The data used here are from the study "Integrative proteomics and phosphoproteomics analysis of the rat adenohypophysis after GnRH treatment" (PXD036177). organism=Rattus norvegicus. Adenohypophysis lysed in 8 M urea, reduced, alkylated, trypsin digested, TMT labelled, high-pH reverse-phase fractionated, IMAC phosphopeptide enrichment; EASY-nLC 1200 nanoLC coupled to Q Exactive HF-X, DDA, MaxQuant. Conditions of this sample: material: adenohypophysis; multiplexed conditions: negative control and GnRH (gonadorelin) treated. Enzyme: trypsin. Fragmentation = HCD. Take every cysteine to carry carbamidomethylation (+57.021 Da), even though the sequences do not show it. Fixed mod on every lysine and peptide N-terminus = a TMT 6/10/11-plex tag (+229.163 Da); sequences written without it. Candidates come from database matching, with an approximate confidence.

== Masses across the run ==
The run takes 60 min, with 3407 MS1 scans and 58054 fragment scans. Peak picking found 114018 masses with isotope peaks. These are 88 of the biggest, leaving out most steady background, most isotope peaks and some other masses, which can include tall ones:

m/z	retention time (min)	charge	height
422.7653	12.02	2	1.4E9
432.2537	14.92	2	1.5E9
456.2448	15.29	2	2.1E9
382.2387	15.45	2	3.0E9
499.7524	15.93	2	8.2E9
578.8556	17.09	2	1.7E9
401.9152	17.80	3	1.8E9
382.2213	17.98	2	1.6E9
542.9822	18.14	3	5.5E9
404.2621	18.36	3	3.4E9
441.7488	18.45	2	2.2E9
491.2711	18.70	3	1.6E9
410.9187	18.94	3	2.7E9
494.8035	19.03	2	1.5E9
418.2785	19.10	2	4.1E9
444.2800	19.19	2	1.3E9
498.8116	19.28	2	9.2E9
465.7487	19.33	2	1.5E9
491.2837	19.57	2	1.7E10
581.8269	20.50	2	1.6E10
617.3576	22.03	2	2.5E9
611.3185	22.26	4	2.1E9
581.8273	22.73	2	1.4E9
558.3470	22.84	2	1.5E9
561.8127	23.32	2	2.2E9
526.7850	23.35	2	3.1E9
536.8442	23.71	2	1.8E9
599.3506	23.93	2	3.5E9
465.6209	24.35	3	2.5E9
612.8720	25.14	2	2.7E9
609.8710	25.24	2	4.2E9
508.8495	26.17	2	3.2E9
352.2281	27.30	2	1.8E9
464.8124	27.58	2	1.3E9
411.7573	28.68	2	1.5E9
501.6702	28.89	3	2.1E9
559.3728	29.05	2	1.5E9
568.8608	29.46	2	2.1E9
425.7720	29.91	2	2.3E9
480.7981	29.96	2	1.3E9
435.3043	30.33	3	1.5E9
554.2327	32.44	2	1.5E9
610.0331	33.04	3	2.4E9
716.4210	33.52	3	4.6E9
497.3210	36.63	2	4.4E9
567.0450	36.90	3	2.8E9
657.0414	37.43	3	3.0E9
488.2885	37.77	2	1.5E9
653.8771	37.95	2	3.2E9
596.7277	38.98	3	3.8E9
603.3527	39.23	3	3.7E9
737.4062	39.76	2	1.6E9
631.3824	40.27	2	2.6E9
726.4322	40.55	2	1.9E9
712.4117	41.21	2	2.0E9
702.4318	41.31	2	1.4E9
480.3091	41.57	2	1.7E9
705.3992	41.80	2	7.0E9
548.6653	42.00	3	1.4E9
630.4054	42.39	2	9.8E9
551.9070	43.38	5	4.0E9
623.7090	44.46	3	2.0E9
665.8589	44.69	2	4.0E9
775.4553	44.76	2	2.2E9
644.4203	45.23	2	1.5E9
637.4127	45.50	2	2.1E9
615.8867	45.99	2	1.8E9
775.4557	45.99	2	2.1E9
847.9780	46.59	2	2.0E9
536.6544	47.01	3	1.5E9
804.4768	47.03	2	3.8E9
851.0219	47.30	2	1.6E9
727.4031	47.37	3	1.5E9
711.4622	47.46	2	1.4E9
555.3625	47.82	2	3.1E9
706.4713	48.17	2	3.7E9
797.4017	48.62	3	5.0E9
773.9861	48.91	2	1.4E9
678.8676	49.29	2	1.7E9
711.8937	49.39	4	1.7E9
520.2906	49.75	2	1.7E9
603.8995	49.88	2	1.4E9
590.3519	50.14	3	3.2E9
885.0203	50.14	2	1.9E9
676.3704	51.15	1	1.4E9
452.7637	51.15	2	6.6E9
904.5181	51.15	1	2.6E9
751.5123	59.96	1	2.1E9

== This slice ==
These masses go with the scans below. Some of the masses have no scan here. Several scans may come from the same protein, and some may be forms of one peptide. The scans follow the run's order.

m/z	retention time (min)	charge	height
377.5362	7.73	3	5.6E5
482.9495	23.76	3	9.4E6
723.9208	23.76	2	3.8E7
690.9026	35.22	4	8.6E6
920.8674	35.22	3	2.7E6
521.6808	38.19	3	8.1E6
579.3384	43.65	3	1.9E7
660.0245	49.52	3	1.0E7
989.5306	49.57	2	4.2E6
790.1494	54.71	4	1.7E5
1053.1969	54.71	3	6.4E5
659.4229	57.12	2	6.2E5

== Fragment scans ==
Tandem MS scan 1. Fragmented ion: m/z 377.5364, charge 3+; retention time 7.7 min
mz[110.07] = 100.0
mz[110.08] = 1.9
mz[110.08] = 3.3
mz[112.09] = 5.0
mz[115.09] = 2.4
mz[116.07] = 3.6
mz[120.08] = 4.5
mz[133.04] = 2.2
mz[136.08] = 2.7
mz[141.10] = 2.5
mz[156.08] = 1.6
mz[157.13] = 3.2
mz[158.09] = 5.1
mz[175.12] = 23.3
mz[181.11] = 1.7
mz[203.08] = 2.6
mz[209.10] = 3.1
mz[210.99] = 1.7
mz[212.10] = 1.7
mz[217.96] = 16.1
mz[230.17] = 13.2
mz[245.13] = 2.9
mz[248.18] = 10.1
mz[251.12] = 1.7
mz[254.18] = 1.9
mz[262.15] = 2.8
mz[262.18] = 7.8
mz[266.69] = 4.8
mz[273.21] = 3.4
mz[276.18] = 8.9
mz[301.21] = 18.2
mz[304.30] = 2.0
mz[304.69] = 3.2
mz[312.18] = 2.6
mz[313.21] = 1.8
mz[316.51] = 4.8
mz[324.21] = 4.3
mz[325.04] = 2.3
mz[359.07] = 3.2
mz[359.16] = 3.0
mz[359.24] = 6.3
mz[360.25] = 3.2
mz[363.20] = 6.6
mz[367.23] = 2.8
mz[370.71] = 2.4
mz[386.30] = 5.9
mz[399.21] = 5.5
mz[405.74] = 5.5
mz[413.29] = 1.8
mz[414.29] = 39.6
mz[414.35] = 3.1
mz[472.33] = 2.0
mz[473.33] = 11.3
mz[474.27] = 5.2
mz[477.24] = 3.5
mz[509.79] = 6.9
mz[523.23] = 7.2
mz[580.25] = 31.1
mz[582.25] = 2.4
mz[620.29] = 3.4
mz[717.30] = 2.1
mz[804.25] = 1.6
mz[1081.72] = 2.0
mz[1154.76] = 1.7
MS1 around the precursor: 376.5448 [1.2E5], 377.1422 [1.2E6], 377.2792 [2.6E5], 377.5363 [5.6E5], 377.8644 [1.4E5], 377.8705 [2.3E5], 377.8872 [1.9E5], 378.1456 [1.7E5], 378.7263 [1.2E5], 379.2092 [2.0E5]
What each peak is:
y1	175.12
y2	262.15
y3	363.20
y4	523.23
y5	580.25
y6^2+	359.16
b1	301.21
b2	414.29
b3^2+	276.18
b4^2+	304.69
y1-NH3	158.09
y2-NH3	245.13
a1	273.21
a2	386.30
immonium H	110.07
immonium R-NH3	112.09
immonium C(cam)	133.04
cleaved tag	230.17
Best candidate: ALHGCTSR [0.99]
Source protein: Similar to human chromosome 15 open reading frame 39 (C8h15orf39, A0ABK0LTP8)

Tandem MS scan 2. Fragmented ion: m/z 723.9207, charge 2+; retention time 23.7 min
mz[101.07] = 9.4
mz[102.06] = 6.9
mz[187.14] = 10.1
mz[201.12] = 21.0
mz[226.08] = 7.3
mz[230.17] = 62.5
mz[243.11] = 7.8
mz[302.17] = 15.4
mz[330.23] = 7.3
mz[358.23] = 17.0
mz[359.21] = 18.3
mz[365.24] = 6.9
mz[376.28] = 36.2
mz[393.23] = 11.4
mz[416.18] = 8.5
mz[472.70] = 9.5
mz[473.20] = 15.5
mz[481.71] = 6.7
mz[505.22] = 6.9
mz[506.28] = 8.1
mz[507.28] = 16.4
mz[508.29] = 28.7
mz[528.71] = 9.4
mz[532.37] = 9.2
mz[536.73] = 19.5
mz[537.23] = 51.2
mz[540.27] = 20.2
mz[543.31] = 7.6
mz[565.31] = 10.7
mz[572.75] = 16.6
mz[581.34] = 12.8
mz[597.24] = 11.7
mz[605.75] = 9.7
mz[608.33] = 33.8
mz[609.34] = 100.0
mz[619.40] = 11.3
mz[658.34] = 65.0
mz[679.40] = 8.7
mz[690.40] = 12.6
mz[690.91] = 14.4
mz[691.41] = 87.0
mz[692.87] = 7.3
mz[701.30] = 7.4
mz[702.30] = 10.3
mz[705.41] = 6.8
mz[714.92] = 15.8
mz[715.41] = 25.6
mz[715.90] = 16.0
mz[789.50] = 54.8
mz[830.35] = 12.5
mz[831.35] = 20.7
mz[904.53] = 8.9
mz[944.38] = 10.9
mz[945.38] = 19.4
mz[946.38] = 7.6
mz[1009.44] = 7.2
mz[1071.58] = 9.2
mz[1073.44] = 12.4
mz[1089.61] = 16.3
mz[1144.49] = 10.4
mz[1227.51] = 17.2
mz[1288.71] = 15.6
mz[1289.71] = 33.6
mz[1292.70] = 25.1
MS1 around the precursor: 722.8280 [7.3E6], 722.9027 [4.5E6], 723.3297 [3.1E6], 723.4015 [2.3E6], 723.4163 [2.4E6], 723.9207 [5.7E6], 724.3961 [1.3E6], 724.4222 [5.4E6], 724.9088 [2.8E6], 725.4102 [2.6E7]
What each peak is:
y1	376.28
y3	532.37
y4	619.40
y6	789.50
y7	904.53
y9	1089.61
b1	358.23
b3	543.31
b4	658.34
y8-NH3^2+	508.29
a1	330.23
prec-H2O^2+	714.92
prec-NH3^2+	715.41
immonium Q	101.07
cleaved tag	230.17
Best candidate: QGQDGLSGVK [0.99]
Source protein: Endoplasmic reticulum resident protein 29 (Erp29, P52555)

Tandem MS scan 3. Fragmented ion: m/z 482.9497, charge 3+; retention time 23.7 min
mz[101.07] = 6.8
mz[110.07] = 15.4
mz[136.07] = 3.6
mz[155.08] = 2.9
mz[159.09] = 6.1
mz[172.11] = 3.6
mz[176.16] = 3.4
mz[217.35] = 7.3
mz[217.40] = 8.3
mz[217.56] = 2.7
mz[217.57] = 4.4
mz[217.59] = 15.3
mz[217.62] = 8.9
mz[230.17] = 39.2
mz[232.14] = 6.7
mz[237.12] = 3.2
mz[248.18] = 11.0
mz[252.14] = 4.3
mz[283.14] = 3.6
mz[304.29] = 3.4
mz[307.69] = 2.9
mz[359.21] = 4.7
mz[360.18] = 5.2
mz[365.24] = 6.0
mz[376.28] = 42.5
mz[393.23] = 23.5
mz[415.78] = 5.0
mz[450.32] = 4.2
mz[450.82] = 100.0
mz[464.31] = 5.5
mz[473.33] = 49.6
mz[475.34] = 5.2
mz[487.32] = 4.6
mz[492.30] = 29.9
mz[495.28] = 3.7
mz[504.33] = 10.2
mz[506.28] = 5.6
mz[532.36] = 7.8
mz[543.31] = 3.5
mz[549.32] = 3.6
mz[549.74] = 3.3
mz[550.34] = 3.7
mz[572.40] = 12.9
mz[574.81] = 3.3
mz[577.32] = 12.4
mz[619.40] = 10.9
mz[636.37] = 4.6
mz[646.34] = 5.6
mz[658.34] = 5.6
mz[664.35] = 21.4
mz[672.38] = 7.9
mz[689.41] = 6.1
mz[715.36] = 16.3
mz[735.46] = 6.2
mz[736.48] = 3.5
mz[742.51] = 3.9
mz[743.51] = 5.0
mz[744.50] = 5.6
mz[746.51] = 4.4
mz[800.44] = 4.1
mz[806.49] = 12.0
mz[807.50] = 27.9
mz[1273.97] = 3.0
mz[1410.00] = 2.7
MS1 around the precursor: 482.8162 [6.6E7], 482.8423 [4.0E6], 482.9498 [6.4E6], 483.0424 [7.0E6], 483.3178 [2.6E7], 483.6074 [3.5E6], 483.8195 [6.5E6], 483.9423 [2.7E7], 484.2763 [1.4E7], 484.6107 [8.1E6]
Same neutral mass as scan 2, at another charge and at about the same time. Recurring here: scan 2's b3, b4, y1, y3 and y4.
What each peak is:
y1	376.28
y2	475.34
y3	532.36
y4	619.40
b3	543.31
b4	658.34
b5	715.36
immonium Q	101.07
cleaved tag	230.17
Best candidate: QGQDGLSGVK [0.90]
Source protein: Endoplasmic reticulum resident protein 29 (Erp29, P52555)

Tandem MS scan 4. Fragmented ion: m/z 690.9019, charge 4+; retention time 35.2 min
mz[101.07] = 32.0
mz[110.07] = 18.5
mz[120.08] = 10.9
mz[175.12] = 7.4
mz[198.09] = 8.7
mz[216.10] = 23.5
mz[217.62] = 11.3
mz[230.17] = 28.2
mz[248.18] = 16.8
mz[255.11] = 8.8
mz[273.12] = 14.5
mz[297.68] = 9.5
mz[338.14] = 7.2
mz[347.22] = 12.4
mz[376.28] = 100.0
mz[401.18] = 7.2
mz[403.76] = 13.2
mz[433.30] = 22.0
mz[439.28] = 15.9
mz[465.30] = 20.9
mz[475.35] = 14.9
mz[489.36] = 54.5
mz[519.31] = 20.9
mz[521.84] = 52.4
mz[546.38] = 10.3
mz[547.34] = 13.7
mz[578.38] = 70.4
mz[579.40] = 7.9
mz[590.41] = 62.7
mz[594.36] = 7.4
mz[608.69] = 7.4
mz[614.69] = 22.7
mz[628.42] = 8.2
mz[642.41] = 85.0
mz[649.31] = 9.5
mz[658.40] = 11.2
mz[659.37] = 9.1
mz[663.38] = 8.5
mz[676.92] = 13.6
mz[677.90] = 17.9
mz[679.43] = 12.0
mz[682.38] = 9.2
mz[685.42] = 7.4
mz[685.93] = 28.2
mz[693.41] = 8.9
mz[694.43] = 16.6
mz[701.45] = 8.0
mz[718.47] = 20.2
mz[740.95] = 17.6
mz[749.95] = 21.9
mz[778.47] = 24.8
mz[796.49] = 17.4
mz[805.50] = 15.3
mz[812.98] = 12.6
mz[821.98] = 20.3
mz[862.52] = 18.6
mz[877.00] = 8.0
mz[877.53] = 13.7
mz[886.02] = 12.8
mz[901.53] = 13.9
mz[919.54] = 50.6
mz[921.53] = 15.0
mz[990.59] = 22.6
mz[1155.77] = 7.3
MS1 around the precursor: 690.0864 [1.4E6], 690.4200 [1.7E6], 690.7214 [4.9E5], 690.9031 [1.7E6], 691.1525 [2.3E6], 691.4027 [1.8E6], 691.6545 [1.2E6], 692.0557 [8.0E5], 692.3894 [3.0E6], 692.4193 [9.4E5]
What each peak is:
y1	376.28
y2	489.36
y3	590.41
y4	718.47
y5	805.50
y6	862.52
y7	919.54
y8	990.59
b5^2+	465.30
b6^2+	521.84
b7^2+	578.38
b8^2+	642.41
b9^2+	685.93
b10^2+	749.95
b11^2+	778.47
b12^2+	821.98
b13^2+	886.02
b14^2+	921.53
y4-NH3	701.45
y7-H2O	901.53
b9-H2O^2+	676.92
b10-H2O^2+	740.95
b12-H2O^2+	812.98
b13-H2O^2+	877.00
int(QS-H2O)	198.09
int(QS)	216.10
int(SQG-H2O)	255.11
int(SQG)	273.12
int(QSQG)	401.18
immonium Q	101.07
cleaved tag	230.17
Best candidate: KAAAELLQSQGSQAGGSQTLK [0.99]
Source protein: Septin (Septin6, A0A8I6AA08)

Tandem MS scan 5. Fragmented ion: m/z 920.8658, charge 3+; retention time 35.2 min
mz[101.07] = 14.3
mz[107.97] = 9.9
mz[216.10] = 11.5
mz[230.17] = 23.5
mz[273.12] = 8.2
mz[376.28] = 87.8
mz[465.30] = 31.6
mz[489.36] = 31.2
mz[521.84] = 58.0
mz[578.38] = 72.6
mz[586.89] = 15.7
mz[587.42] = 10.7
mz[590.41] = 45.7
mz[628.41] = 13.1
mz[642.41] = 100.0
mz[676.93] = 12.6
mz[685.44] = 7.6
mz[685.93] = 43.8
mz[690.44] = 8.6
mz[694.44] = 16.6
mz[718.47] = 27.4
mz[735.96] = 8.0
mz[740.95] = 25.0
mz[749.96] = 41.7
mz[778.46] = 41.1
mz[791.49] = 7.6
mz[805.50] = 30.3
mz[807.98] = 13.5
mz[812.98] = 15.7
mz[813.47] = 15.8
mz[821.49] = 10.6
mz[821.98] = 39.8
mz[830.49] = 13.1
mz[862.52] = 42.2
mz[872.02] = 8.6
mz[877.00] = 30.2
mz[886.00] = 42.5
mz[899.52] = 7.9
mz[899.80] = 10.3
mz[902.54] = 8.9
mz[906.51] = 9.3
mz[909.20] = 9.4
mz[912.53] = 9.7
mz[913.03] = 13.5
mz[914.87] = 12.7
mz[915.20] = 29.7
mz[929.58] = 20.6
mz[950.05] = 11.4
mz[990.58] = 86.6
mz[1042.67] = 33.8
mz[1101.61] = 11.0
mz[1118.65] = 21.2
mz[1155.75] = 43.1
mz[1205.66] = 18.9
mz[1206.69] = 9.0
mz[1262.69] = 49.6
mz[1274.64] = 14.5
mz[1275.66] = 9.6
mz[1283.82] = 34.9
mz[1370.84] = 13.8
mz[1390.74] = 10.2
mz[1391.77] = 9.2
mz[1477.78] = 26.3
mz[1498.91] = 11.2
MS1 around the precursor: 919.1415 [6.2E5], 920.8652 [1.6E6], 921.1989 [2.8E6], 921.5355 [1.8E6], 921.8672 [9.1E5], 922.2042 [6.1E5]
The same neutral mass as scan 4, at another charge and at about the same time. The peaks in common include that scan's b13^2+, y1, y2, y3, y4, y5, y6 and y8.
What each peak is:
y1	376.28
y2	489.36
y3	590.41
y4	718.47
y5	805.50
y6	862.52
y8	990.58
y9	1118.65
y10	1205.66
y11	1262.69
y12	1390.74
y13	1477.78
b5	929.58
b5^2+	465.30
b6	1042.67
b6^2+	521.84
b7	1155.75
b7^2+	578.38
b8	1283.82
b8^2+	642.41
b9	1370.84
b9^2+	685.93
b10	1498.91
b10^2+	749.96
b11^2+	778.46
b12^2+	821.98
b13^2+	886.00
b15^2+	950.05
y9-NH3	1101.61
b9-H2O^2+	676.93
b10-H2O^2+	740.95
b12-H2O^2+	812.98
b12-NH3^2+	813.47
b13-H2O^2+	877.00
b14-H2O^2+	912.53
prec-H2O^3+	914.87
prec-NH3^3+	915.20
int(QS)	216.10
int(SQG)	273.12
immonium Q	101.07
cleaved tag	230.17
b14-H2O^2+ isotope	913.03
Best candidate: KAAAELLQSQGSQAGGSQTLK [0.99]
Source protein: Septin (Septin6, A0A8I6AA08)

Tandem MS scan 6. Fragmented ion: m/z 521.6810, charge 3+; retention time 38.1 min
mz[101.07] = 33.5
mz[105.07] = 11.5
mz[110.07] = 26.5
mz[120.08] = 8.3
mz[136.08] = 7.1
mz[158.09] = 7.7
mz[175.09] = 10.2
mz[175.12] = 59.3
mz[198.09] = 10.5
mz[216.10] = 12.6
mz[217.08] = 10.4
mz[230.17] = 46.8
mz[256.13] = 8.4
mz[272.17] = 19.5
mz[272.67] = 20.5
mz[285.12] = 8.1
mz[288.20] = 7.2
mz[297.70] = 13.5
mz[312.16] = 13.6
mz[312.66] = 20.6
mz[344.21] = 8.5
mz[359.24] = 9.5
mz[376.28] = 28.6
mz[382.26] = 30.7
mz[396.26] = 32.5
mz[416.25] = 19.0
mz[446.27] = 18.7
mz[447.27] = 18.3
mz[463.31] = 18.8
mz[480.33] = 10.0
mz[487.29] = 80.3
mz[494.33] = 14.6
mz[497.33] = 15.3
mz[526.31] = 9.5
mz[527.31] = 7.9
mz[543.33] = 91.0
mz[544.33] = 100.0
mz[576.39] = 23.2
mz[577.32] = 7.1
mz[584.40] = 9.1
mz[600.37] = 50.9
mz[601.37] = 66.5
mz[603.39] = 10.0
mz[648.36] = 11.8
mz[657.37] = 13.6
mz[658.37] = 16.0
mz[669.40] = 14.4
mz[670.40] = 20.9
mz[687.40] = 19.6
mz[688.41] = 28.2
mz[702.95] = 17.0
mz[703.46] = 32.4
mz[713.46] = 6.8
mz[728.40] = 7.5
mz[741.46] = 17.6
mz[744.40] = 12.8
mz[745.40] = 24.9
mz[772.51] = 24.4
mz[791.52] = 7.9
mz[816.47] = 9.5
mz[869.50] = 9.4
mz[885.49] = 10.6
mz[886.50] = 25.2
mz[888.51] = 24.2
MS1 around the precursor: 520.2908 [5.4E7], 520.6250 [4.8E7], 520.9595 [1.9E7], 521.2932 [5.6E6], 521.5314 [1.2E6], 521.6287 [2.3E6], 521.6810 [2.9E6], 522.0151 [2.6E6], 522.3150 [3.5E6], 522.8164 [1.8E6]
What each peak is:
y1	376.28
y2	463.31
y3	576.39
y5	772.51
b3	791.52
b3^2+	396.26
b5^2+	494.33
immonium F	120.08
cleaved tag	230.17
Best candidate: KGFPVLSK [0.90]
Source protein: Protein arginine N-methyltransferase 5 (Prmt5, A6KGU5)
Probable second peptide in the scan: WALSQSNPSALR (3+), giving y1 175.12, y2 288.20, y3 359.24, y4 446.27, b2 487.29, y5 543.33, b3 600.37, y6 657.37, b4 687.40, y7 744.40

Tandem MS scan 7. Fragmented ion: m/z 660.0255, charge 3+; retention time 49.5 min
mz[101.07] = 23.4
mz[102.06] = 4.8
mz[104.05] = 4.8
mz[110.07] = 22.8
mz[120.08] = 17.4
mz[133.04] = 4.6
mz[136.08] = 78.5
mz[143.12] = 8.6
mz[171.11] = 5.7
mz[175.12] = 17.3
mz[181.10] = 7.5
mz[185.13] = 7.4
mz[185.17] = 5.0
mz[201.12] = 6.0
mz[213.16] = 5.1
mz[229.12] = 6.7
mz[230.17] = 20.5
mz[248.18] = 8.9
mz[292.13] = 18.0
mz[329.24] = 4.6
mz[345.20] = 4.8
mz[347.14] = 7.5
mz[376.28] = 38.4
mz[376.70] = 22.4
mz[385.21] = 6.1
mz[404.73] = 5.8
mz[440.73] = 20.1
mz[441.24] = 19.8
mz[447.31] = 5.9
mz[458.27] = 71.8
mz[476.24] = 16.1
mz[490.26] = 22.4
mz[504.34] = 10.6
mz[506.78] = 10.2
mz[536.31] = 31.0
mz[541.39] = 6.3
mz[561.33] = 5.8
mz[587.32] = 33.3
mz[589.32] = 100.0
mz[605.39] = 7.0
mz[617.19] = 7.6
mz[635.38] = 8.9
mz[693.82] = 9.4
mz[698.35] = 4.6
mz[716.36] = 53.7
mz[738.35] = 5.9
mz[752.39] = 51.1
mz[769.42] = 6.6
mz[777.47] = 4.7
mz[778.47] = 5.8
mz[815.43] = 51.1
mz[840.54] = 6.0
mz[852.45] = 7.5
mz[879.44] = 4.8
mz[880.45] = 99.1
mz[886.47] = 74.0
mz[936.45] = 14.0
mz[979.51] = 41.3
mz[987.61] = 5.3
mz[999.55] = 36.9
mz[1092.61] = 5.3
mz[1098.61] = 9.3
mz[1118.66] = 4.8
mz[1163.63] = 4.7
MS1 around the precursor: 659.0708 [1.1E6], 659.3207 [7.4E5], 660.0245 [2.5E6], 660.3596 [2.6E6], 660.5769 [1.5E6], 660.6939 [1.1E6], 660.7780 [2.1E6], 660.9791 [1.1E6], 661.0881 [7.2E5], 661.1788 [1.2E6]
What each peak is:
y1	175.12
y4	458.27
y5	587.32
y6	716.36
y7	815.43
y8	886.47
y9	999.55
y10	1098.61
b1	345.20
b2	476.24
b3	589.32
b4	752.39
b5	880.45
b6	979.51
b8	1163.63
y4-NH3	441.24
y6-H2O	698.35
a3	561.33
a5	852.45
int(AV-CO)	143.12
int(AV)	171.11
int(LA)	185.13
int(VL-CO)	185.17
int(VE-CO)	201.12
int(VL)	213.16
int(VE)	229.12
int(YQ)	292.13
immonium Q	101.07
immonium E	102.06
immonium M	104.05
immonium Y	136.08
cleaved tag	230.17
Best candidate: DMLYQVLAVEEPSVR [0.99]
Source protein: Sepiapterin reductase (Spr, P18297)

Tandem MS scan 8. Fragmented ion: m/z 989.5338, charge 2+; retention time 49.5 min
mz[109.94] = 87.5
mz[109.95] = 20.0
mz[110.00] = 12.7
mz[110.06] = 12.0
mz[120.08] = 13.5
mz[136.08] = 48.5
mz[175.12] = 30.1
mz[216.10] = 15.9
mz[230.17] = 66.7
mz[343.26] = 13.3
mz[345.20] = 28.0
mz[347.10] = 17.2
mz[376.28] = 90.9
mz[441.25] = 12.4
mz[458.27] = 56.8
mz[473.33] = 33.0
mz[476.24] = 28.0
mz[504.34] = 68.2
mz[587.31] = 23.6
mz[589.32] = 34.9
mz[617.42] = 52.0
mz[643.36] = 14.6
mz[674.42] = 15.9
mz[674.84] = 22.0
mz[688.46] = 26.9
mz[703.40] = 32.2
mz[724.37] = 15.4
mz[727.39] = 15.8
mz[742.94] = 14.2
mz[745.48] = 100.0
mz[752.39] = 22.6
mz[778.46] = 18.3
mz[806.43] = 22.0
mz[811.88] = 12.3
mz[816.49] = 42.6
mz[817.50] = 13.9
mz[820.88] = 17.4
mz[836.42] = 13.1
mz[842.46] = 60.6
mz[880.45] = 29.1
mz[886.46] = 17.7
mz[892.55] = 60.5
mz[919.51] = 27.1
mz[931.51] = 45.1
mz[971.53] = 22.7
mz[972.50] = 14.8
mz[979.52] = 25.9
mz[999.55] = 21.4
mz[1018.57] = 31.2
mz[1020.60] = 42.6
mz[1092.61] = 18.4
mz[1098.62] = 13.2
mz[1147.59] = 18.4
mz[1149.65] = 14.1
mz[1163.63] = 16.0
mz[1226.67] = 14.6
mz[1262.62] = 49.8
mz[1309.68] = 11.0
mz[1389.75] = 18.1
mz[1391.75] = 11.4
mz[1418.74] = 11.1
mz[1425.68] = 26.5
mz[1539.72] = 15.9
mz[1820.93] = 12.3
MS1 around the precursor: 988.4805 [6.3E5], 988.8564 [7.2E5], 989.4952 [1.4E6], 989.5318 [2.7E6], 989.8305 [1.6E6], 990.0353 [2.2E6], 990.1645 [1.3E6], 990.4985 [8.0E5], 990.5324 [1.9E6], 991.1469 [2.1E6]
The same neutral mass as scan 7, at another charge and at about the same time. Recurring here: scan 7's b6, b8, y1, y4, y5, y8, y9 and y10.
What each peak is:
y1	175.12
y4	458.27
y5	587.31
y8	886.46
y9	999.55
y10	1098.62
y11	1226.67
y12	1389.75
b1	345.20
b2	476.24
b3	589.32
b4	752.39
b5	880.45
b6	979.52
b7	1092.61
b8	1163.63
b10	1391.75
y4-NH3	441.25
immonium Y	136.08
cleaved tag	230.17
Best candidate: DMLYQVLAVEEPSVR [0.99]
Source protein: Sepiapterin reductase (Spr, P18297)

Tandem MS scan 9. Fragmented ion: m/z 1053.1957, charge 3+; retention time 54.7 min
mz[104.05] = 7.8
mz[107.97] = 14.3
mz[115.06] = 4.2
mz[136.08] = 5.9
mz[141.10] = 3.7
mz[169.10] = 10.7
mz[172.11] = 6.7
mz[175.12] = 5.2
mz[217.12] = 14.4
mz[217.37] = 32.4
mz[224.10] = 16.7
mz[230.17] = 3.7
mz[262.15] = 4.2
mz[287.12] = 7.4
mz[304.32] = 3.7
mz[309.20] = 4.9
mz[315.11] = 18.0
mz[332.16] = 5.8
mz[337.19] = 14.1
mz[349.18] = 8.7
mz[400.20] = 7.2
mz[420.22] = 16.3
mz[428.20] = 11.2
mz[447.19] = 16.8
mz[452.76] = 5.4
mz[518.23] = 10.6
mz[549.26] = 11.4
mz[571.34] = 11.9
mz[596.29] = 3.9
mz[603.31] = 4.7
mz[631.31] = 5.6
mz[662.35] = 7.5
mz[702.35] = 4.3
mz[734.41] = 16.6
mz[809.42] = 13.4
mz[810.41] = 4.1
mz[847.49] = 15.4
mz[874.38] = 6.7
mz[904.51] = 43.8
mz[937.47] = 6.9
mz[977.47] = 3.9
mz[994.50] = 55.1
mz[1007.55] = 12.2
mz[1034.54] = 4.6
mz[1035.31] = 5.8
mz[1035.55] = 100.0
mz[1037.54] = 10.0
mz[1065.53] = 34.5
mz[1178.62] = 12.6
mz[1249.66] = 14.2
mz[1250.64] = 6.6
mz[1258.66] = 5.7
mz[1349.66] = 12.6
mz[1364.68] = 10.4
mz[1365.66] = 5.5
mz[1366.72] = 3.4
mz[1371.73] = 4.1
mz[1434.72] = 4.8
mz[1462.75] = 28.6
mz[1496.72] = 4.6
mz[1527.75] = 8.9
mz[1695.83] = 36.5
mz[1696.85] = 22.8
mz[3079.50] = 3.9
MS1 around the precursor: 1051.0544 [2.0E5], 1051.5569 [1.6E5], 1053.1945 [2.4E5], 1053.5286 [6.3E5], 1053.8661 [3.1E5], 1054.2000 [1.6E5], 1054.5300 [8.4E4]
What each peak is:
y1	175.12
y2	262.15
y3	349.18
y4	420.22
y5	549.26
y6	662.35
y7	809.42
y8	937.47
y9	994.50
y10	1065.53
y11	1178.62
y12	1249.66
y13	1364.68
y14	1527.75
y16	1695.83
b4	571.34
b5	734.41
b6	847.49
b7	904.51
b8	1035.55
b11	1349.66
b12	1462.75
y9-NH3	977.47
a8	1007.55
int(PA-CO)	141.10
int(PA)	169.10
int(PGC)	315.11
int(PAY)	332.16
int(PGCL)	428.20
int(PAYD)	447.19
int(PAYDA)	518.23
int(PGCLPA)	596.29
int(PAYDAL)	631.31
immonium M	104.05
immonium Y	136.08
cleaved tag	230.17
Best candidate: GQGVYLGMPGCLPAYDALAGQFIEASSR [0.99]
Source protein: Endoplasmic reticulum resident protein 29 (Erp29, P52555)

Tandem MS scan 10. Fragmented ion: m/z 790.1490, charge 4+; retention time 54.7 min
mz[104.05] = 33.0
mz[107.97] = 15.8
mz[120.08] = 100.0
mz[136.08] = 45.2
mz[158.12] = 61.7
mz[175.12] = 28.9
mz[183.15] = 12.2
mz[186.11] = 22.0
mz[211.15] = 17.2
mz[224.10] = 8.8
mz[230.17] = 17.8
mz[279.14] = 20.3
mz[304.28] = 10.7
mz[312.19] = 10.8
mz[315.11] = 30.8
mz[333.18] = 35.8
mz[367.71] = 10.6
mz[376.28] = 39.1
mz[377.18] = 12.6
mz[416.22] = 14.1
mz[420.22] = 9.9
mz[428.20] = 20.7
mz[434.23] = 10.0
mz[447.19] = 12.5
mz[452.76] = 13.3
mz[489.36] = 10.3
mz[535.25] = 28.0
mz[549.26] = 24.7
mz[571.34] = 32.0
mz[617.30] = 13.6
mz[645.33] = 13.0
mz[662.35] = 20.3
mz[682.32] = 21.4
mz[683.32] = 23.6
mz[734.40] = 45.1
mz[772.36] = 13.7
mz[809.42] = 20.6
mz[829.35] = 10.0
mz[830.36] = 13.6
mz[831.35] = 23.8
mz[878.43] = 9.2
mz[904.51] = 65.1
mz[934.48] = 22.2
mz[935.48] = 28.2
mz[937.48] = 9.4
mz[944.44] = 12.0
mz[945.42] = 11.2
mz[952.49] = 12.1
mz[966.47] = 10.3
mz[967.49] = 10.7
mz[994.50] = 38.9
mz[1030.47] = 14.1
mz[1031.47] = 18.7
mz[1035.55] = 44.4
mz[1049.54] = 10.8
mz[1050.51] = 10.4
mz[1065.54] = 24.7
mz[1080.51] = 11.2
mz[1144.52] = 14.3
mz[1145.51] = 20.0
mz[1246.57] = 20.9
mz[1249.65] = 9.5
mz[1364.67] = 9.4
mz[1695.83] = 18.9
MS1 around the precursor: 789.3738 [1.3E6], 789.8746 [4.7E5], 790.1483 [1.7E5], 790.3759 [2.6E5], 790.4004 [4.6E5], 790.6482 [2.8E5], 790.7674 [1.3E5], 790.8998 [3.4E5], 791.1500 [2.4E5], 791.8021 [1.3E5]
Same neutral mass as scan 9, in a different charge state and at about the same time. Shared peaks include scan 9's y6, y7, y8, y9, y10, y12, y13 and y16.
What each peak is:
y1	175.12
y4	420.22
y5	549.26
y6	662.35
y7	809.42
y8	937.48
y9	994.50
y10	1065.54
y12	1249.65
y13	1364.67
y16	1695.83
b4	571.34
b5	734.40
b7	904.51
b8	1035.55
y6-NH3	645.33
int(LP-CO)	183.15
int(LP)	211.15
int(PGC)	315.11
int(PGCL)	428.20
int(PAYD)	447.19
immonium M	104.05
immonium F	120.08
immonium Y	136.08
cleaved tag	230.17
Best candidate: GQGVYLGMPGCLPAYDALAGQFIEASSR [0.99]
Source protein: Endoplasmic reticulum resident protein 29 (Erp29, P52555)

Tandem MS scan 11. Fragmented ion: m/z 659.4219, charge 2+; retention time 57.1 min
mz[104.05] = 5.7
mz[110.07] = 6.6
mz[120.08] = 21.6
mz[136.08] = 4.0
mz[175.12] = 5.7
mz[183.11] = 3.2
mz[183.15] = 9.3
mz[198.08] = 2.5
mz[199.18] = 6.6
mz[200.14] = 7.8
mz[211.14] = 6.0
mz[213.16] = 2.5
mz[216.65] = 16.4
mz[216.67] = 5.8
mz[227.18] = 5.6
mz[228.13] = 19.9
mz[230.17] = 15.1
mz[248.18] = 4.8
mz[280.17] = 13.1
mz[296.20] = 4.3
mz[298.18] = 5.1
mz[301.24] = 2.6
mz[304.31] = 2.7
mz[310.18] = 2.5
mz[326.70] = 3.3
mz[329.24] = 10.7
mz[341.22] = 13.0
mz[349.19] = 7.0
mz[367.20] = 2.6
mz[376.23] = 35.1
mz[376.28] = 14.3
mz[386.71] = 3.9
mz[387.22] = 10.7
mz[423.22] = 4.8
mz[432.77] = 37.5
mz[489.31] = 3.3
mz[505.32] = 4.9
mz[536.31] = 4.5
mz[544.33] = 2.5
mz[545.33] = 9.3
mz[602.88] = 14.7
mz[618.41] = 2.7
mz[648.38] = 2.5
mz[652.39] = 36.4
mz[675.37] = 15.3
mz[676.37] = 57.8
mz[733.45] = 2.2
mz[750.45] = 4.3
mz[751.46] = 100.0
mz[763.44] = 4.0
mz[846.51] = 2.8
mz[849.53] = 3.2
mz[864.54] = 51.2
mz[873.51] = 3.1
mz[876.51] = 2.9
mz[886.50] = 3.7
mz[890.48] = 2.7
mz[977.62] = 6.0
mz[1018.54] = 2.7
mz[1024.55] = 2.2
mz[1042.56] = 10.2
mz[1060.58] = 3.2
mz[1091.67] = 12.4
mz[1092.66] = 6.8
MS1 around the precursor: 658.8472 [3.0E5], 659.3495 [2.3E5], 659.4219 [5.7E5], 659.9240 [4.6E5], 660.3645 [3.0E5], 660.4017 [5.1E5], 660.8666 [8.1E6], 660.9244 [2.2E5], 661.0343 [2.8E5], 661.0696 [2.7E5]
What each peak is: no assignments
Best candidate: not identified

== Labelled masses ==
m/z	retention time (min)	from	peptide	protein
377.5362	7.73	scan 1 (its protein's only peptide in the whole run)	ALHGCTSR	C8h15orf39 (rests on one peptide)
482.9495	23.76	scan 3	QGQDGLSGVK	Erp29
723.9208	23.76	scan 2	QGQDGLSGVK	Erp29
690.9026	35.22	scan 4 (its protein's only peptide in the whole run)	KAAAELLQSQGSQAGGSQTLK	Septin6 (rests on one peptide)
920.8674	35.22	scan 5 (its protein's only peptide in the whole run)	KAAAELLQSQGSQAGGSQTLK	Septin6 (rests on one peptide)
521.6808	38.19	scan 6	KGFPVLSK	Prmt5
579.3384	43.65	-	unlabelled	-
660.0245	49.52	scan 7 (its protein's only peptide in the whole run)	DMLYQVLAVEEPSVR	Spr (rests on one peptide)
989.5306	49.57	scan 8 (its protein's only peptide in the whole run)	DMLYQVLAVEEPSVR	Spr (rests on one peptide)
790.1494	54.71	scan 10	GQGVYLGMPGCLPAYDALAGQFIEASSR	Erp29
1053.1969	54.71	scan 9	GQGVYLGMPGCLPAYDALAGQFIEASSR	Erp29
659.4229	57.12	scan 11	unlabelled	-

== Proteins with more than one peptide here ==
- Scans 2, 3, 9 and 10: 2 peptides of Endoplasmic reticulum resident protein 29 (Erp29, P52555). These scans cover residues 147-174 and 183-192 of its 260 residues.